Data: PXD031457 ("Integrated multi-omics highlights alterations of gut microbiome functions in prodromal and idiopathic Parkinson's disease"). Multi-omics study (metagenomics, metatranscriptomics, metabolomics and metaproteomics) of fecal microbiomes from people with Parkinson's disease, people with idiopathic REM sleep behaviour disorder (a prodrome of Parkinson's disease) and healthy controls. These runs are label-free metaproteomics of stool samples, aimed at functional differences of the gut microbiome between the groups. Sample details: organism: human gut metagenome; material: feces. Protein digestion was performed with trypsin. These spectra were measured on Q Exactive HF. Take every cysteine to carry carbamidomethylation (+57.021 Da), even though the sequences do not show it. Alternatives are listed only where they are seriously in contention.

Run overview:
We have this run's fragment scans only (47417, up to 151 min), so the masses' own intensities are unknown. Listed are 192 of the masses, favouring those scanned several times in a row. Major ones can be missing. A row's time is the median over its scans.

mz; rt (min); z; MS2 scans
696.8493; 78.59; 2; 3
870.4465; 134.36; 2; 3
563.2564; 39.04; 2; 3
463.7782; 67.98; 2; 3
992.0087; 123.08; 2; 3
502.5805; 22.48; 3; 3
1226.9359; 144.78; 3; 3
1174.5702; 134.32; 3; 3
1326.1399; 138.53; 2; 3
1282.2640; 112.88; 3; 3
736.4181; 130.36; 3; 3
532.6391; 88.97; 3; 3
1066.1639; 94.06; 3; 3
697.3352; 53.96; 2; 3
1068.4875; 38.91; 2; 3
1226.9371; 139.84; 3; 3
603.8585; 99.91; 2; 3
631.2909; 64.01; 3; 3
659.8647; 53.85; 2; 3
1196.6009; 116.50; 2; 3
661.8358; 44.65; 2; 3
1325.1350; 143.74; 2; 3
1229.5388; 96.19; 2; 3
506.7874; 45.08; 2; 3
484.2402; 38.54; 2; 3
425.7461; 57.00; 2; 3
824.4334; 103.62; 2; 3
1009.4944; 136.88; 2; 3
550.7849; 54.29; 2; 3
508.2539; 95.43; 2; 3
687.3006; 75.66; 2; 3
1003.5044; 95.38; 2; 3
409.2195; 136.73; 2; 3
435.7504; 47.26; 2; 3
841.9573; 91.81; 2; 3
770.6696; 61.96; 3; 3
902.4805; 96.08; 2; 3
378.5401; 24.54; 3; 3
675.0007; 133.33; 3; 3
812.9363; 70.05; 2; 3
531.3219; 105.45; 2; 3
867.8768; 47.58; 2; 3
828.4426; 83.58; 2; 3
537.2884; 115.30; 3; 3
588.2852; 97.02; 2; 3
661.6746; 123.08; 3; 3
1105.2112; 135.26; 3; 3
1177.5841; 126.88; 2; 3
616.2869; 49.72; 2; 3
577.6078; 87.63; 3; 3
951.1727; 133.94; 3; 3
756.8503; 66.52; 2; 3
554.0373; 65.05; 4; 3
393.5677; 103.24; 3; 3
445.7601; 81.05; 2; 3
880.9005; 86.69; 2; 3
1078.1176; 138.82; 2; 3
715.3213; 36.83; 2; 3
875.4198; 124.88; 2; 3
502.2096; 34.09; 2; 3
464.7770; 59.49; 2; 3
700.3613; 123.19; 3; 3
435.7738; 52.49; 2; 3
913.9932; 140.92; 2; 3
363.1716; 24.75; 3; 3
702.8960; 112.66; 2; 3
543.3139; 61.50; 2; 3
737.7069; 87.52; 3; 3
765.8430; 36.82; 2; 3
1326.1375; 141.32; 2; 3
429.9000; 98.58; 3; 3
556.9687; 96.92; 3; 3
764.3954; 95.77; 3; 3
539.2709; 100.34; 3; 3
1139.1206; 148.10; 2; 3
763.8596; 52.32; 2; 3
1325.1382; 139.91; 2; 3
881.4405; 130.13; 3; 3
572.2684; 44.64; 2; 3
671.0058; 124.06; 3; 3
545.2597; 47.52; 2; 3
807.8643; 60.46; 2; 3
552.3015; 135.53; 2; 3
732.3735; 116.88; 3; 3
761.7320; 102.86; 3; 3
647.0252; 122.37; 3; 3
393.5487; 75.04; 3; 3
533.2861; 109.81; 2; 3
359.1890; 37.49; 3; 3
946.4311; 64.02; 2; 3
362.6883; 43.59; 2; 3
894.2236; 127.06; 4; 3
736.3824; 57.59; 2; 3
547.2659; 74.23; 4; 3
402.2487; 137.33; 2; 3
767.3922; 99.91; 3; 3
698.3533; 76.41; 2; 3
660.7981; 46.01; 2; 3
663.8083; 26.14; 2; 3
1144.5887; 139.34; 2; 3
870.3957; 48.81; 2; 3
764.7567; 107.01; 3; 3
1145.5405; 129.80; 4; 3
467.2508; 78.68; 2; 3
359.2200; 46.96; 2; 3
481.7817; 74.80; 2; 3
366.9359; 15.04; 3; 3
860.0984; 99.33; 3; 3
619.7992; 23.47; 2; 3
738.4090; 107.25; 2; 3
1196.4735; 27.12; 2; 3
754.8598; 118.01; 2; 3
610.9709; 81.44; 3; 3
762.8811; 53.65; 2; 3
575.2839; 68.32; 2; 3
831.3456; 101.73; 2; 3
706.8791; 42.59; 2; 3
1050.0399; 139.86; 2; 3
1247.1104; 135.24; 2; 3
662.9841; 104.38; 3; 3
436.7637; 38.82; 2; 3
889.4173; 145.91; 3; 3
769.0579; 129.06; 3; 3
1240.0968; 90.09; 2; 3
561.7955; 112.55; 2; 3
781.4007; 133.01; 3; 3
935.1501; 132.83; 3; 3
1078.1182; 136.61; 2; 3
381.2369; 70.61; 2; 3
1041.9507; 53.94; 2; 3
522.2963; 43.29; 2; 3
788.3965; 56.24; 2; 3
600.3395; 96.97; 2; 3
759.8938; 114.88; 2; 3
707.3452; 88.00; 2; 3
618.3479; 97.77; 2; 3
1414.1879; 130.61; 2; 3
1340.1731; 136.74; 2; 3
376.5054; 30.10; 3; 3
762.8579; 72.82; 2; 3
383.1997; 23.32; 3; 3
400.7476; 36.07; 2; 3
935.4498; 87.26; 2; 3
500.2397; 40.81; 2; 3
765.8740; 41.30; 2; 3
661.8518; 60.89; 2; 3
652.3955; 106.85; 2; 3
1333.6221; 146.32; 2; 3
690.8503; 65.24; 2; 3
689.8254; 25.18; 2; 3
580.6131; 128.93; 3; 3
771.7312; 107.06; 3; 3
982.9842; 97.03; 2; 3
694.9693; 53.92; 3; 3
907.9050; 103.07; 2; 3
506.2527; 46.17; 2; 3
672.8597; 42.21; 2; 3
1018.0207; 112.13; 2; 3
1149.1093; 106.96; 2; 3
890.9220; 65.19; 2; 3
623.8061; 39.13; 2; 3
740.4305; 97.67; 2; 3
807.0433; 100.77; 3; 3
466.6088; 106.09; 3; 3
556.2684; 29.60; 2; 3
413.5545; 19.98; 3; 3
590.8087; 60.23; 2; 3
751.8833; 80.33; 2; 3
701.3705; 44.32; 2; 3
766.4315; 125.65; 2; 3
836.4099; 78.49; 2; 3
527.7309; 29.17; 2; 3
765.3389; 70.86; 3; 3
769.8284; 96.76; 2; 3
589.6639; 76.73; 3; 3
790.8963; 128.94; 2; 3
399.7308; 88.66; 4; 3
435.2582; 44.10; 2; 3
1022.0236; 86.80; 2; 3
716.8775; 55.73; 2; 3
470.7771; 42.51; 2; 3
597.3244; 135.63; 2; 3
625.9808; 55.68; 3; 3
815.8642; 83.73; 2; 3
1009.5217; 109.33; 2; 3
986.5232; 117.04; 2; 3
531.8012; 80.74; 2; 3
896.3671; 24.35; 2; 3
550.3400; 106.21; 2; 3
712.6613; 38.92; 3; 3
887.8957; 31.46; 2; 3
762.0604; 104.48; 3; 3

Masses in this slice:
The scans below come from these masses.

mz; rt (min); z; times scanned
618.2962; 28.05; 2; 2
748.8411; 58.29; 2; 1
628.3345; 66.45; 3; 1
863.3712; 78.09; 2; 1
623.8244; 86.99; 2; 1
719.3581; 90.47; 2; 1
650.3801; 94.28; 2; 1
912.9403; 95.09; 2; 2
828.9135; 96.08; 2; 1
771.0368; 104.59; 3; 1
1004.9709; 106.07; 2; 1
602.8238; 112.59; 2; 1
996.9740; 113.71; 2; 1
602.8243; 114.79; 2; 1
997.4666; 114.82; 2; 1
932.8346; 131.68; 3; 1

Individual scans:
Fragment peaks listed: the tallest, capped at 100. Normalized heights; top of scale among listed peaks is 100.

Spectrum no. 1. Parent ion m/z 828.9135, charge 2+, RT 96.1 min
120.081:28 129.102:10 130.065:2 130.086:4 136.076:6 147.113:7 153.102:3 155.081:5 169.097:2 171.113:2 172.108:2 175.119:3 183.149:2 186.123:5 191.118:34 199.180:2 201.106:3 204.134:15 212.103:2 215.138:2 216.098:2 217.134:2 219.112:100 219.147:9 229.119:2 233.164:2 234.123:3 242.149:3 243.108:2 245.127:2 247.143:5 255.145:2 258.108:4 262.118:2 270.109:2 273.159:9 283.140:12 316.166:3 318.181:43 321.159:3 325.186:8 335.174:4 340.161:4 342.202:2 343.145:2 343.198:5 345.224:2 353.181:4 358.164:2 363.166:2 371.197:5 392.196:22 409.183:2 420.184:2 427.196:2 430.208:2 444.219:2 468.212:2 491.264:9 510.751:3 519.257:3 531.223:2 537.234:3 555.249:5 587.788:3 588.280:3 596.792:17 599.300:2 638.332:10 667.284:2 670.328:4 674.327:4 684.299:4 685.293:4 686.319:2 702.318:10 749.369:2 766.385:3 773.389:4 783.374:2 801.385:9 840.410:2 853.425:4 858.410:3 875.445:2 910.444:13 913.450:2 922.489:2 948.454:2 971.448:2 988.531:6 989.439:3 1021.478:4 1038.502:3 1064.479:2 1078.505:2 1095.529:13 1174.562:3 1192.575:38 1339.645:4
Assignments: y1 +K (147.11), y2 +G (204.13), y3 +M (335.17), y4 +G (392.20), y5 +V (491.26), y6 +F (638.33), y7 +Q (766.39), y8 +S (853.43), y9 +G (910.44), y10 +Q (1038.50), y11 +G (1095.53), y12 +P (1192.58), y12++ (596.79), y13 +F (1339.65), y13++ (670.33), b2 +AF (219.11), b3 +V (318.18), y1-H2O (129.10), y1-NH3 (130.09), y2-H2O (186.12), y7-NH3 (749.37), y10-NH3 (1021.48), y10-H2O++ (510.75), y11-NH3 (1078.51), y12-H2O (1174.56), y12-H2O++ (587.79), y12-NH3++ (588.28), a2 (191.12), PG internal (155.08), SQ internal (216.10), FP-CO internal (217.13), FV-CO internal (219.15), GQG internal (243.11), FP internal (245.13), FV internal (247.14), PGQ internal (283.14), PGQG internal (340.16), SQF internal (363.17), GSQF internal (420.18), PGQGS internal (427.20), FPGQ internal (430.21), PGQGSQ internal (555.25), imm. F (120.08)
Best candidate: AFVFPGQGSQFVGMGK, probability 99%

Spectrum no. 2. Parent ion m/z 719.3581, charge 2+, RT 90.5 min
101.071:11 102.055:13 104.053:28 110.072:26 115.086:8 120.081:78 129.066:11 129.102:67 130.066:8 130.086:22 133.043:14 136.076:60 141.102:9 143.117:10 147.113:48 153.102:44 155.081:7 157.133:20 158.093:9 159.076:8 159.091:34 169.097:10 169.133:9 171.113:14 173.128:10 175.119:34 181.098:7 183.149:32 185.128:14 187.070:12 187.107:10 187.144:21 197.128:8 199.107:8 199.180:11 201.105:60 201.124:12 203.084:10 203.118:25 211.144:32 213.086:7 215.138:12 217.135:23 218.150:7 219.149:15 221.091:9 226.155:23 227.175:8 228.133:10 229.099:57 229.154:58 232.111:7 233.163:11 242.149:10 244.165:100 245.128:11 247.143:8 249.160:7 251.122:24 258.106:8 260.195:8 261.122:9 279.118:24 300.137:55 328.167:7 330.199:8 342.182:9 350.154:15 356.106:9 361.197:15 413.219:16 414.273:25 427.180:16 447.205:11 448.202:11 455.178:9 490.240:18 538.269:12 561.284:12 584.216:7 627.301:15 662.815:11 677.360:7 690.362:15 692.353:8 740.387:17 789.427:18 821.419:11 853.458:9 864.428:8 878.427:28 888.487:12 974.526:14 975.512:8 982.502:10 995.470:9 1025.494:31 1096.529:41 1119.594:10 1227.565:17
Assignments: y1 +K (147.11), y2 +P (244.17), y4 +GL (414.27), y6 +YD (692.35), y7 +E (821.42), y8 +G (878.43), y9 +F (1025.49), y10 +A (1096.53), y11 +M (1227.57), y12++ +P (662.82), b2 +IP (211.14), b3 +M (342.18), b4 +A (413.22), y1-H2O (129.10), y1-NH3 (130.09), y2-H2O (226.16), a2 (183.15), PMA internal (300.14), MAF internal (350.15), PMAF internal (447.21), imm. E (102.06), imm. M (104.05), imm. F (120.08), imm. Y (136.08)
Best candidate: IPMAFGEYDGLPK, probability 99%

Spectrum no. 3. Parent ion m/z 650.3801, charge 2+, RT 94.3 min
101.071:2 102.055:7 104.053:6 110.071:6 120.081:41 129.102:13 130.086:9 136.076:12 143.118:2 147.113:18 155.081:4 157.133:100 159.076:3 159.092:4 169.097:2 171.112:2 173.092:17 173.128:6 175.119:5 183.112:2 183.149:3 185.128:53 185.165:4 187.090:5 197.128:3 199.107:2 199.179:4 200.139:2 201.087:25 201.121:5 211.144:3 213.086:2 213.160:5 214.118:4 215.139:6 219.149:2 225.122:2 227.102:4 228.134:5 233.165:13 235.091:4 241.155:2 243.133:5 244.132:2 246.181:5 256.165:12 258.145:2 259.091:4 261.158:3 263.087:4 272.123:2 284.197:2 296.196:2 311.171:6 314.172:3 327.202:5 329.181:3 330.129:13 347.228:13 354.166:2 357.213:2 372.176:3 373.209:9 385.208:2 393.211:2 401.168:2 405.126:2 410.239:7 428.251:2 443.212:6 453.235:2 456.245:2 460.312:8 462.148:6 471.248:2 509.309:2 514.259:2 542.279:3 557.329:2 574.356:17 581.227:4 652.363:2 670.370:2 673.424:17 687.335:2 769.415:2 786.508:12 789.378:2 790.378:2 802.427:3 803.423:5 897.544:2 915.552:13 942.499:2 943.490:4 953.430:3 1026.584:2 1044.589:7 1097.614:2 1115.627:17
Assignments: y1 +K (147.11), y2 +V (246.18), y3 +T (347.23), y4 +L (460.31), y5 +N (574.36), y6 +V (673.42), y7 +L (786.51), y8 +E (915.55), y9 +E (1044.59), y10 +A (1115.63), b2 +AI (185.13), b3 +A (256.17), b4 +E (385.21), y1-H2O (129.10), y1-NH3 (130.09), y5-NH3 (557.33), y8-H2O (897.54), y9-H2O (1026.58), y10-H2O (1097.61), a2 (157.13), a4 (357.21), AE-CO internal (173.09), LV-CO internal (185.17), LT-H2O internal (197.13), NL-CO internal (200.14), AE internal (201.09), LV internal (213.16), VN internal (214.12), LT internal (215.14), EL-H2O internal (225.12), NL internal (228.13), EL internal (243.13), EE internal (259.09), NLT-H2O internal (311.17), IAE internal (314.17), LVN internal (327.20), NLT internal (329.18), AEE internal (330.13), EEL-H2O internal (354.17), EEL internal (372.18), VNLT internal (428.25), IAEE internal (443.21), ELVN internal (456.25), EELV internal (471.25), imm. E (102.06)
Best candidate: AIAEELVNLTVK, probability 99%

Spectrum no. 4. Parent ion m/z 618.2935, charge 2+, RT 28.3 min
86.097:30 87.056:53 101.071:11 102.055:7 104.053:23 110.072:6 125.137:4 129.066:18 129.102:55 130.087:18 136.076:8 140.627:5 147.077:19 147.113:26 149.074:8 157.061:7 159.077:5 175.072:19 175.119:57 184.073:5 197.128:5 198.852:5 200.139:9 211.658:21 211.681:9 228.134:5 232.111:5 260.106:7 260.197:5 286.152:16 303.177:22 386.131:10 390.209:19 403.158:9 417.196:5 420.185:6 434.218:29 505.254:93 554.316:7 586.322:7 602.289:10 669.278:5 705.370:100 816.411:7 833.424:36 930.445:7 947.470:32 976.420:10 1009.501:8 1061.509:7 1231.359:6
Assignments: y1 +R (175.12), y2 +Q (303.18), y3 +M (434.22), y4 +A (505.25), y6 +SL (705.37), y7 +Q (833.42), y8 +N (947.47), y9 +N (1061.51), b2 +SS (175.07), b4 +NN (403.16), y2-NH3 (286.15), y3-NH3 (417.20), y7-NH3 (816.41), y8-NH3 (930.45), b2-H2O (157.06), b4-NH3 (386.13), a2 (147.08), MQ-CO internal (232.11), MQ internal (260.11), imm. L/I (86.10), imm. N (87.06), imm. Q (101.07), imm. M (104.05)
Best candidate: SSNNQSLAMQR, probability 99%

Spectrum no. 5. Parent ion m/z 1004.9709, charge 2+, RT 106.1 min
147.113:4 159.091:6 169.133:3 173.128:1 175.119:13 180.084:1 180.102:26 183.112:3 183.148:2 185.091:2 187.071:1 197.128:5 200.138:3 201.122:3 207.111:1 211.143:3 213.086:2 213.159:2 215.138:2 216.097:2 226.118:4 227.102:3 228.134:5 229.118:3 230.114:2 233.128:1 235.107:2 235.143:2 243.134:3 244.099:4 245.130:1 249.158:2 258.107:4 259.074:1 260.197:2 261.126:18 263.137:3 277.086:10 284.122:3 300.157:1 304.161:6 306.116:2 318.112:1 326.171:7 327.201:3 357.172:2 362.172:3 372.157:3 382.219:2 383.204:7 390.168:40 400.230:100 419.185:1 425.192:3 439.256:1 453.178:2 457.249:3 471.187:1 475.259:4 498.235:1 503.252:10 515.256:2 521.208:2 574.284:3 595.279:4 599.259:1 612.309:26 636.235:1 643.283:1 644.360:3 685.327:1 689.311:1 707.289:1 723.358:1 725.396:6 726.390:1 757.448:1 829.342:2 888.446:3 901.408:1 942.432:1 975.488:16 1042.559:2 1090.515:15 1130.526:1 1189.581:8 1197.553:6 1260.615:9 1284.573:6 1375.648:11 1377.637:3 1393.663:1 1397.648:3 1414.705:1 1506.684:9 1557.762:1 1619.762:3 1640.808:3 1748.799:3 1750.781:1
Assignments: y1 +R (175.12), y3 +PQ (400.23), y4 +D (515.26), y5 +P (612.31), y6 +I (725.40), y7 +Y (888.45), y8 +S (975.49), y9 +D (1090.52), y10 +V (1189.58), y11 +A (1260.62), y12 +D (1375.65), y13 +M (1506.68), y14 +L (1619.76), y15 +E (1748.80), b2 +IM(+15.99) (261.13), b3 +E (390.17), b4 +L (503.25), y3-H2O (382.22), y3-NH3 (383.20), y4-NH3 (498.24), y5-NH3 (595.28), b2-CH4SO (197.13), b3-CH4SO (326.17), b3-H2O (372.16), b4-CH4SO (439.26), b8-H2O (901.41), a2 (233.13), a3 (362.17), a4 (475.26), IP-CO internal (183.15), PD-CO internal (185.09), DA internal (187.07), IP internal (211.14), PD internal (213.09), EL-CO internal (215.14), PQ internal (226.12), EL internal (243.13), LM internal (245.13), M(+15.99)E-H2O internal (259.07), M(+15.99)E internal (277.09), MDA internal (318.11), M(+15.99)ELM internal (521.21)
Best candidate: IM(+15.99)ELMDAVDSYIPDPQR, probability 99%

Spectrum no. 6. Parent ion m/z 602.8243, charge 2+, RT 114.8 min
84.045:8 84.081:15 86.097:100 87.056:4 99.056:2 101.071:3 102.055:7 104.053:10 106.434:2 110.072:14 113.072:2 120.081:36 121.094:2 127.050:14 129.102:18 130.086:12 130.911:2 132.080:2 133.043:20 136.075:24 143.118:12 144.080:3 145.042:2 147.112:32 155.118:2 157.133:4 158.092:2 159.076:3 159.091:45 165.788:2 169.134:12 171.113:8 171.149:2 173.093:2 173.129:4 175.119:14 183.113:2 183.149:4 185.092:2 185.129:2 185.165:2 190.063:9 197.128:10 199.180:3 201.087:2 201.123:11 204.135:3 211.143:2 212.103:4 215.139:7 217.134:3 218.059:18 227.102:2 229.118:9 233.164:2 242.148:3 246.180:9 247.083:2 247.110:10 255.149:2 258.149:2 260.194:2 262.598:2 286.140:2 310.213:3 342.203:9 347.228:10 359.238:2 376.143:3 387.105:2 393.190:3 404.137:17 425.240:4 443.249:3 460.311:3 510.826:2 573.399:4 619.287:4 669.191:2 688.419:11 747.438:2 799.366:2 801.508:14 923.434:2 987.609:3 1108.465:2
Assignments: y1 +K (147.11), y2 +L (260.19), y4 +VT (460.31), y5 +L (573.40), y6 +D (688.42), y7 +L (801.51), b2 +CG (218.06), b3 +W (404.14), y1-H2O (129.10), y1-NH3 (130.09), a1 (133.04), a2 (190.06), a3 (376.14), VT-CO internal (173.13), VT-H2O internal (183.11), TL-H2O internal (197.13), VT internal (201.12), TL internal (215.14), LD internal (229.12), LDL internal (342.20), imm. K-NH3 (84.08), imm. L/I (86.10), imm. W (159.09)
Best candidate: CGWLDLVTLK, probability 99%

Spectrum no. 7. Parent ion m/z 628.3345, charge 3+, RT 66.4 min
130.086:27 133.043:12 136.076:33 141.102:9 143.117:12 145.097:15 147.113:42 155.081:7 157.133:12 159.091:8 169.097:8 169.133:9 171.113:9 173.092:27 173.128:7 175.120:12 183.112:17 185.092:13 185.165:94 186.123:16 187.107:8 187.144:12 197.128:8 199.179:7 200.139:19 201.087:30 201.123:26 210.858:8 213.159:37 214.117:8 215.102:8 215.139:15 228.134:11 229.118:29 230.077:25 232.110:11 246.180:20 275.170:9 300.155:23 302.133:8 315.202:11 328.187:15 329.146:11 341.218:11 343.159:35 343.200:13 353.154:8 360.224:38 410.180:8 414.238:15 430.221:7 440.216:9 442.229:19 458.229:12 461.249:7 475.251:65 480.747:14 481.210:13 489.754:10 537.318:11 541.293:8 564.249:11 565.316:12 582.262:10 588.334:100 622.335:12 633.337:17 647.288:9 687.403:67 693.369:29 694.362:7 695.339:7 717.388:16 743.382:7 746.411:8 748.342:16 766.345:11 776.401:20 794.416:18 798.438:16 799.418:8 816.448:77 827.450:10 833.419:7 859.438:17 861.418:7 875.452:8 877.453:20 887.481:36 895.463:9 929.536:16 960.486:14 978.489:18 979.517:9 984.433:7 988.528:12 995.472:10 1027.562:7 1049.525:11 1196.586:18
Assignments: y1 +K (147.11), y2 +V (246.18), y3 +N (360.22), y4 +D (475.25), y5 +L (588.33), y6 +V (687.40), y7 +E (816.45), y8 +A (887.48), y9 +T (988.53), b2 +VI (213.16), b5 +NTH (565.32), b6 +G (622.34), b7 +A (693.37), b8 +T (794.42), b9 +T (895.46), b12 +TAE (1196.59), y1-NH3 (130.09), y3-NH3 (343.20), y4-NH3 (458.23), y7-H2O (798.44), y7-NH3 (799.42), b8-H2O (776.40), b9-H2O (877.45), b10-H2O (978.49), b10-H2O++ (489.75), b11-H2O (1049.53), a2 (185.17), AT-CO internal (145.10), AT-H2O internal (155.08), AT internal (173.09), NV-CO internal (186.12), IN-CO internal (200.14), AE internal (201.09), EV-CO internal (201.12), NV internal (214.12), IN internal (228.13), EV internal (229.12), DN internal (230.08), AEV internal (300.16), TAE internal (302.13), VLD internal (328.19), DNV internal (329.15), LDN internal (343.16), NTH internal (353.15), NTHG internal (410.18), VLDN internal (442.23)
Best candidate: VINTHGATTTAEVLDNVK, probability 99%

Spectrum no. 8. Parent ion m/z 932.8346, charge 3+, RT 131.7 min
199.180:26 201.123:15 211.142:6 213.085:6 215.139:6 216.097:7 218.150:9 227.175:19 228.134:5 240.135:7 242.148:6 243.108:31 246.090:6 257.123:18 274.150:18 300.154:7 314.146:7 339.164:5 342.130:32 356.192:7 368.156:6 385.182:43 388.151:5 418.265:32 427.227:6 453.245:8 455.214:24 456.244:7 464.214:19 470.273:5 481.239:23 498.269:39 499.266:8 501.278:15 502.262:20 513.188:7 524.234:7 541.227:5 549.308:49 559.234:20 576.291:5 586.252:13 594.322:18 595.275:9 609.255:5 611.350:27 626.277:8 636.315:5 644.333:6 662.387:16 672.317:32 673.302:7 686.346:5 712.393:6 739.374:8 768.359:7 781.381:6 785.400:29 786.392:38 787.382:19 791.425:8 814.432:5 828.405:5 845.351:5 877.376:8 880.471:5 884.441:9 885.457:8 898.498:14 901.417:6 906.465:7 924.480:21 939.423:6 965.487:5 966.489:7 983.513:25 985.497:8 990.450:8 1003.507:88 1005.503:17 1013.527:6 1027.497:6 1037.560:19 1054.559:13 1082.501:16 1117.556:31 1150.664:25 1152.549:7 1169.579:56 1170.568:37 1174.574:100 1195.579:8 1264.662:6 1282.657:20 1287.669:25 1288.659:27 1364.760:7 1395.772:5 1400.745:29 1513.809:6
Assignments: y2 +AK (218.15), y4 +SL (418.27), y5 +M (549.31), y6 +I (662.39), y7 +E (791.43), y8 +D (906.47), y9 +P (1003.51), y9++ (502.26), y10 +N (1117.56), y11 +G (1174.57), y12 +L (1287.67), y12++ (644.33), y13 +L (1400.75), y14 +I (1513.81), b3 +AAN (257.12), b4 +Q (385.18), b5 +I (498.27), b6 +L (611.35), b7 +T (712.39), b9 +DG (884.44), b10 +V (983.51), b11 +A (1054.56), b12 +D (1169.58), b13 +L (1282.66), b14 +I (1395.77), y2-NH3 (201.12), y9-H2O (985.50), b4-NH3 (368.16), b5-NH3 (481.24), b6-NH3 (594.32), b10-H2O (965.49), b10-NH3 (966.49), b12-NH3 (1152.55), b13-H2O (1264.66), a5 (470.27), IL-CO internal (199.18), PD internal (213.09), LT internal (215.14), IL internal (227.18), GVA internal (228.13), QI internal (242.15), NQ internal (243.11), ADL internal (300.15), ANQ internal (314.15), PDE internal (342.13), NQI internal (356.19), ANQI internal (427.23), PDEI internal (455.21), PDEIM internal (586.25)
Best candidate: AANQILTDGVADLILLGNPDEIMSLAK with an M+1 precursor, probability 99%

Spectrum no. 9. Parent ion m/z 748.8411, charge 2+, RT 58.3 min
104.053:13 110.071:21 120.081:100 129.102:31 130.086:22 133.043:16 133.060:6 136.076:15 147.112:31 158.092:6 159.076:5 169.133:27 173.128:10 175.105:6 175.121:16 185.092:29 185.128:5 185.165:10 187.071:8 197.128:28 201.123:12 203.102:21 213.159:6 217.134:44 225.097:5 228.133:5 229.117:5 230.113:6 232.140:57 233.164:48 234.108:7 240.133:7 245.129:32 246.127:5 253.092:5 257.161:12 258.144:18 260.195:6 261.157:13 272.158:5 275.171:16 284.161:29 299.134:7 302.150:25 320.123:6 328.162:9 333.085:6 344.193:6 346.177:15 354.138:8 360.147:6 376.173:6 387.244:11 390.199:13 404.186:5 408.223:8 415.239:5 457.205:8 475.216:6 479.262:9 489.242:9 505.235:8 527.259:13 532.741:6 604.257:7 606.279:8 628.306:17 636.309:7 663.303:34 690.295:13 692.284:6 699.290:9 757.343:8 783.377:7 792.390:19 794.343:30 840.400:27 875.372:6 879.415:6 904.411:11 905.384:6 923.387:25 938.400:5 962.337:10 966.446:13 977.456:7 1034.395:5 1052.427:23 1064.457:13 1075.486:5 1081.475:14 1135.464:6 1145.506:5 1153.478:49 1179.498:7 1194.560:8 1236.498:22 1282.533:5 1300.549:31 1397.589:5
Assignments: y1 +R (175.12), y2 +G (232.14), y4 +GD (404.19), y5 +T (505.24), y6 +T (606.28), y7 +G (663.30), y8 +M (794.34), y9 +E (923.39), y10 +E (1052.43), y11 +T (1153.48), y12 +F (1300.55), y13 +P (1397.59), y13++ (699.29), b2 +VP (197.13), b3 +F (344.19), y1-NH3 (158.09), y9-H2O (905.38), y11-H2O (1135.46), y12-H2O (1282.53), y13-H2O++ (690.30), b10-H2O (1075.49), a2 (169.13), PFT-H2O internal (328.16), PFT internal (346.18), PFTE internal (475.22), PFTEE internal (604.26), imm. M (104.05), imm. F (120.08)
Best candidate: VPFTEEMGTTGDGR, probability 99%

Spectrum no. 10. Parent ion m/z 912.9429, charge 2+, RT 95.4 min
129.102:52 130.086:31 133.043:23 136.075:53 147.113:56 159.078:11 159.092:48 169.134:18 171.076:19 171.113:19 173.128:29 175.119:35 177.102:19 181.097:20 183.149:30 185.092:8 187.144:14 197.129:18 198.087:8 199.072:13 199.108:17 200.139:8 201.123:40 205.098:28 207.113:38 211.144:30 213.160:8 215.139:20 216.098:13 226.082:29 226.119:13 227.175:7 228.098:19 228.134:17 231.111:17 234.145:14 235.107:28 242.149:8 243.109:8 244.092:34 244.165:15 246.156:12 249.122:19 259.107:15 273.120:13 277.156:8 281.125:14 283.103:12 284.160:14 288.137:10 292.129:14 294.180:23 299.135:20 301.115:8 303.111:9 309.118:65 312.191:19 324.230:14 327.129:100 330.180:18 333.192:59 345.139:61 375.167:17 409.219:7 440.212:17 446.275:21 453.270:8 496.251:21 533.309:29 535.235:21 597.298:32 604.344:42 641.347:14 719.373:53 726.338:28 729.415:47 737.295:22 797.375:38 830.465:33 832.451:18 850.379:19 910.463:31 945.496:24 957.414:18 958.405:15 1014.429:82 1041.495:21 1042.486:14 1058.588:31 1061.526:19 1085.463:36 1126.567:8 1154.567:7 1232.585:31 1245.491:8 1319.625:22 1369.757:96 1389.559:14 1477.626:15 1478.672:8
Assignments: y1 +K (147.11), y2 +W (333.19), y3 +L (446.28), y4 +S (533.31), y5 +A (604.34), y6 +D (719.37), y7 +I (832.45), y9 +DN (1061.53), y11 +GN (1232.59), y12 +S (1319.63), b2 +LS (201.12), y1-H2O (129.10), y1-NH3 (130.09), b3-H2O (330.18), a2 (173.13), SFG internal (292.13), imm. W (159.09)
Best candidate: LSFGTSGNDNIDASLWK, probability 99%
Likely interfering peptide: GSQFNQPLLEFSGSCAGCAETSYAR (3+), giving y1 (175.12), y2 (246.16), b3 (273.12), y3 (409.22), y4 (496.25), y5 (597.30), y6 (726.34), y7 (797.38), y8 (957.41), y9 (1014.43), y10 (1085.46), y11 (1245.49), y13 (1389.56)

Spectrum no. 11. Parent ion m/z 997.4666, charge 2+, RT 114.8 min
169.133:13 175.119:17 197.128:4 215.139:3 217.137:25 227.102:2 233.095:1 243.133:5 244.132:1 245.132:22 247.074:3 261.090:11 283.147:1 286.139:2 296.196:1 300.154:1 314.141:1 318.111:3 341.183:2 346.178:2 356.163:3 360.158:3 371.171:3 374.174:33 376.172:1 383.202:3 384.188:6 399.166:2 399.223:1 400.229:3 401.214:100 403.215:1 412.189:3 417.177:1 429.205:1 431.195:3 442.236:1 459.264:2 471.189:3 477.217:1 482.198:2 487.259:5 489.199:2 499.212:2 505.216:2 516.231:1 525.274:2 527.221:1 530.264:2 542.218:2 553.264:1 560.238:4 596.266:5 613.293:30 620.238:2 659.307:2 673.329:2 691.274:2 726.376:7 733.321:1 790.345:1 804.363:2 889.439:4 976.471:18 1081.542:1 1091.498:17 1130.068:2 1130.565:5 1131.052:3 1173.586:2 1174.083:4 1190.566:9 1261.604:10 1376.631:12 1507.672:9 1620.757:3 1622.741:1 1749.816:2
Assignments: y1 +R (175.12), y3 +PQ(+0.98) (401.21), y5 +PD (613.29), y6 +I (726.38), y7 +Y (889.44), y8 +S (976.47), y9 +D (1091.50), y10 +V (1190.57), y11 +A (1261.60), y12 +D (1376.63), y13 +M (1507.67), y14 +L (1620.76), b2 +IM (245.13), b3 +E (374.17), b4 +L (487.26), b6 +MD (733.32), b7 +A (804.36), y3-H2O (383.20), y3-NH3 (384.19), y4-NH3 (499.21), y5-NH3 (596.27), b3-H2O (356.16), a2 (217.14), a3 (346.18), a4 (459.26), EL-CO internal (215.14), PQ(+0.98) internal (227.10), ME-CO internal (233.10), EL internal (243.13), MD internal (247.07), ME internal (261.09), DAV internal (286.14), MDA internal (318.11), LMD internal (360.16), MDAV internal (417.18), LMDA internal (431.20), ELMD internal (489.20), MELM internal (505.22)
Best candidate: IMELMDAVDSYIPDPQ(+0.98)R, probability 98%

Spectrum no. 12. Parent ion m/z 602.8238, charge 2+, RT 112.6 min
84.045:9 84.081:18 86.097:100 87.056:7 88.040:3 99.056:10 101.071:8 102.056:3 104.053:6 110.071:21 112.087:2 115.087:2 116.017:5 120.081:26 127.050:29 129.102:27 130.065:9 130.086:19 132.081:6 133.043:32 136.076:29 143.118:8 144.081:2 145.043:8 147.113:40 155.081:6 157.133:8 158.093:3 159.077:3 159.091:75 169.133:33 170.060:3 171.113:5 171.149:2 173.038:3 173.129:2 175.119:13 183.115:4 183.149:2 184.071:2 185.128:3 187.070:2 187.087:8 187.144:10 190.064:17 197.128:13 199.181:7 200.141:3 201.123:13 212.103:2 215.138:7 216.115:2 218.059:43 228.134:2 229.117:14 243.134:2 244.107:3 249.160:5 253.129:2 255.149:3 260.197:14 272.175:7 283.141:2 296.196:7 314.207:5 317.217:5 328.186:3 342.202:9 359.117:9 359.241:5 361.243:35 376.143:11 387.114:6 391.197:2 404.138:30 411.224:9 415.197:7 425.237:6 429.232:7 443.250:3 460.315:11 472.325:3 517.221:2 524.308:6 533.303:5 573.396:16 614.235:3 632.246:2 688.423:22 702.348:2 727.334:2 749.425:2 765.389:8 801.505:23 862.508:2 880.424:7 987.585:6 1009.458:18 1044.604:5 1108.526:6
Same precursor as scan 6, but 2 min earlier. Recurring here: that scan's b2, b3, y1, y2, y4, y5, y6 and y7.
Assignments: y1 +K (147.11), y2 +L (260.20), y3 +T (361.24), y4 +V (460.32), y5 +L (573.40), y6 +D (688.42), y7 +L (801.51), y8 +W (987.59), y9 +G (1044.60), b2 +CG (218.06), b3 +W (404.14), b4 +L (517.22), b5 +D (632.25), y1-H2O (129.10), y1-NH3 (130.09), b5-H2O (614.24), a1 (133.04), a2 (190.06), a3 (376.14), VT-CO internal (173.13), TL-CO internal (187.14), TL-H2O internal (197.13), VT internal (201.12), TL internal (215.14), LD internal (229.12), GW internal (244.11), LVT-H2O internal (296.20), LVT internal (314.21), DLV internal (328.19), LDL internal (342.20), WLD internal (415.20), DLVT internal (429.23), imm. K-NH3 (84.08), imm. L/I (86.10), imm. D (88.04), imm. W (159.09)
Best candidate: CGWLDLVTLK, probability 99%
Likely interfering peptide: NNDWFHELNYIALR (3+), giving y1 (175.12), y3 (359.24), y4 (472.33), y6 (749.43), y7 (862.51)

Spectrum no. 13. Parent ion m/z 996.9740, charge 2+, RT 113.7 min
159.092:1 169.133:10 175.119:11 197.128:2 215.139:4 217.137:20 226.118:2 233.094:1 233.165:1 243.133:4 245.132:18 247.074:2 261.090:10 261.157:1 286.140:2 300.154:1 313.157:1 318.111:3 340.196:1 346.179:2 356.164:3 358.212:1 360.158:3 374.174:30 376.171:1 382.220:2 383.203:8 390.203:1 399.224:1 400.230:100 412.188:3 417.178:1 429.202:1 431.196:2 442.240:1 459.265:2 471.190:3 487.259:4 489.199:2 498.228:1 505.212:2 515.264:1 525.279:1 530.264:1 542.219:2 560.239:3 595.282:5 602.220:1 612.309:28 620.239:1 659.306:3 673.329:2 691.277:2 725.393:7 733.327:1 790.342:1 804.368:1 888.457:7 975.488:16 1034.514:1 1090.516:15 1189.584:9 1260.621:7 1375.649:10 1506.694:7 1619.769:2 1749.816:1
Compared with scan 11, the neutral mass is about 0.99 Da lighter. Shared peaks include that scan's b2, b3, b4, b6, b7 and y1. Shifted by that mass: scan 11's y3 to 400.23, y5 to 612.31, y6 to 725.39, y7 to 888.46, y8 to 975.49.
Assignments: y1 +R (175.12), y3 +PQ (400.23), y5 +PD (612.31), y6 +I (725.39), y7 +Y (888.46), y8 +S (975.49), y9 +D (1090.52), y10 +V (1189.58), y11 +A (1260.62), y12 +D (1375.65), y13 +M (1506.69), y14 +L (1619.77), b2 +IM (245.13), b3 +E (374.17), b4 +L (487.26), b6 +MD (733.33), b7 +A (804.37), y3-H2O (382.22), y3-NH3 (383.20), y4-NH3 (498.23), y5-NH3 (595.28), b3-H2O (356.16), a2 (217.14), a3 (346.18), a4 (459.27), EL-CO internal (215.14), PQ internal (226.12), ME-CO internal (233.09), EL internal (243.13), MD internal (247.07), ME internal (261.09), DAV internal (286.14), MDA internal (318.11), LMD internal (360.16), MDAV internal (417.18), LMDA internal (431.20), ELMD internal (489.20), MELM internal (505.21)
Best candidate: IMELMDAVDSYIPDPQR, probability 99%

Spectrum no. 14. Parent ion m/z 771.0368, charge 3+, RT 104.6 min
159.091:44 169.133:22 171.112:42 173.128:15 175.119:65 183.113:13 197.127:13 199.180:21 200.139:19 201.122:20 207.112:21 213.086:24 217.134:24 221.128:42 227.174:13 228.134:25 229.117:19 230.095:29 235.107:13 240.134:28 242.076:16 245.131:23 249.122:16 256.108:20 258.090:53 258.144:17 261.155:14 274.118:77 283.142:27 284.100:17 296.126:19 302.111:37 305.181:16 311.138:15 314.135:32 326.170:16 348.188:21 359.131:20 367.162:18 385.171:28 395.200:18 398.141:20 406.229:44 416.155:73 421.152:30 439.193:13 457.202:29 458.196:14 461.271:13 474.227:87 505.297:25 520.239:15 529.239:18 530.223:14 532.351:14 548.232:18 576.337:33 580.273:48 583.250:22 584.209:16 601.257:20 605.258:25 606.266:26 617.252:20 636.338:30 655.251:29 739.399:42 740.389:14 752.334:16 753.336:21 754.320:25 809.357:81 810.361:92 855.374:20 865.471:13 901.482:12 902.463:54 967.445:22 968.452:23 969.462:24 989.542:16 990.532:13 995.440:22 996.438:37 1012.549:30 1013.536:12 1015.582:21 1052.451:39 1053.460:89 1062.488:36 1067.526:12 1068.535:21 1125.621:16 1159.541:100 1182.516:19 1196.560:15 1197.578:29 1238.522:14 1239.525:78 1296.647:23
Assignments: y3 +GTK (305.18), y4 +T (406.23), y5 +V (505.30), y6 +A (576.34), y7 +Y (739.40), y8 +Y (902.46), y9 +C (1062.49), y10 +P (1159.54), y10++ (580.27), b2 +AV (171.11), b3 +S (258.14), b3-H2O (240.13)
Best candidate: AVSFPDTAYSLPCYYAVTGTK, probability 99%

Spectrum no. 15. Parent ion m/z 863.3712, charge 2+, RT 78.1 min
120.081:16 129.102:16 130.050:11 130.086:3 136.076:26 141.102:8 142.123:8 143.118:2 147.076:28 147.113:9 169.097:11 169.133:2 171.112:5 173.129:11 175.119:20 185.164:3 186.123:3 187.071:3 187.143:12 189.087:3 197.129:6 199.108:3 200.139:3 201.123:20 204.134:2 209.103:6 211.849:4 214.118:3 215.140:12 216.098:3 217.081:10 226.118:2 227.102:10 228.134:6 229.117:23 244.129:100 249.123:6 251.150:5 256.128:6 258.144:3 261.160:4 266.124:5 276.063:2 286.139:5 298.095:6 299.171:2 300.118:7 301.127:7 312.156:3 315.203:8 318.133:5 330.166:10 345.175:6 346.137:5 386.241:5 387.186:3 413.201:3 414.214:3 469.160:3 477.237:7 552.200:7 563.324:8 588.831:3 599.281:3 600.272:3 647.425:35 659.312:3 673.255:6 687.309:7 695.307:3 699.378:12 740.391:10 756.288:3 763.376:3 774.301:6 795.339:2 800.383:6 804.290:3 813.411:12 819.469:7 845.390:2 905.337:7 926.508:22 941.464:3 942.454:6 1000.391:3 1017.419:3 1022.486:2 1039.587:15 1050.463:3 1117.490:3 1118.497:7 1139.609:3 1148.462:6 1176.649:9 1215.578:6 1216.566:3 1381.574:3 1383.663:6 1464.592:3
Assignments: y1 +Q (147.08), y2 +P (244.13), y3 +T (345.18), y9 (1017.42), y10 +M (1148.46), b2 +LT (215.14), b3 +D (330.17), b9 (1050.46), b12 +CGN (1381.57), y1-NH3 (130.05), y2-H2O (226.12), y2-NH3 (227.10), y9-NH3 (1000.39), b2-H2O (197.13), b3-H2O (312.16), b4-H2O (413.20), b13-H2O (1464.59), a2 (187.14), HCGN internal (469.16), imm. F (120.08)
Best candidate: LTDTFMGFHCGNTPQ, probability 99%

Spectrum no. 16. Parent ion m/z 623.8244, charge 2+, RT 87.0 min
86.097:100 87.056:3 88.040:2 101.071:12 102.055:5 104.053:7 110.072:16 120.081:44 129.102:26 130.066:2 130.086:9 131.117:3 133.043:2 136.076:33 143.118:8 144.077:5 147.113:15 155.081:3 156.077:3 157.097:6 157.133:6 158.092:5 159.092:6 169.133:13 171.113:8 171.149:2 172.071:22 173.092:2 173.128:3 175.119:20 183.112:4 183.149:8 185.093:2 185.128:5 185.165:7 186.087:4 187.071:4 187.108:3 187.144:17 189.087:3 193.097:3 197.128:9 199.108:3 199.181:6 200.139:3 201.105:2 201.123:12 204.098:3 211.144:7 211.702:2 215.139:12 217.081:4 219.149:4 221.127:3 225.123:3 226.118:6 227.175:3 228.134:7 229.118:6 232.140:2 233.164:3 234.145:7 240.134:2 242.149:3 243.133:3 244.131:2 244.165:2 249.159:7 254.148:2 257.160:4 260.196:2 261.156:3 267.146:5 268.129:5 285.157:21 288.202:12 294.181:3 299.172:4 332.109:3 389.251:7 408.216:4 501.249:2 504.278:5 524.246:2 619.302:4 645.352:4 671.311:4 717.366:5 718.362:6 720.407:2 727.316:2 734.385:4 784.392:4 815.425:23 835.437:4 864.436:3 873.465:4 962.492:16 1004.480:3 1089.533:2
Assignments: y1 +R (175.12), y3 +LT (389.25), y4 +D (504.28), y5 +D (619.30), y7 +PV (815.43), y7++ (408.22), y8 +F (962.49), b2 +NG (172.07), b3 +I (285.16), y1-NH3 (158.09), b3-H2O (267.15), b3-NH3 (268.13), a1 (87.06), a2 (144.08), a3 (257.16), imm. L/I (86.10), imm. D (88.04), imm. F (120.08)
Best candidate: NGIFPVDDLTR, probability 98%

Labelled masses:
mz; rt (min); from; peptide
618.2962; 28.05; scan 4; SSNNQSLAMQR
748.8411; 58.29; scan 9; VPFTEEMGTTGDGR
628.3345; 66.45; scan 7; VINTHGATTTAEVLDNVK
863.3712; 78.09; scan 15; LTDTFMGFHCGNTPQ
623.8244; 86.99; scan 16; NGIFPVDDLTR
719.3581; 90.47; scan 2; IPMAFGEYDGLPK
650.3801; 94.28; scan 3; AIAEELVNLTVK
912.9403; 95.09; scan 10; LSFGTSGNDNIDASLWK
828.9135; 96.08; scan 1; AFVFPGQGSQFVGMGK
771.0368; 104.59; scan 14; AVSFPDTAYSLPCYYAVTGTK
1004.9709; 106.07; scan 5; IM(+15.99)ELMDAVDSYIPDPQR
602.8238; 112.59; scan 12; CGWLDLVTLK
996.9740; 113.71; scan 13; IMELMDAVDSYIPDPQR
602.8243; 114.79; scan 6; CGWLDLVTLK
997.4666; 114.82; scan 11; IMELMDAVDSYIPDPQ(+0.98)R
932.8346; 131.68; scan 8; AANQILTDGVADLILLGNPDEIMSLAK with an M+1 precursor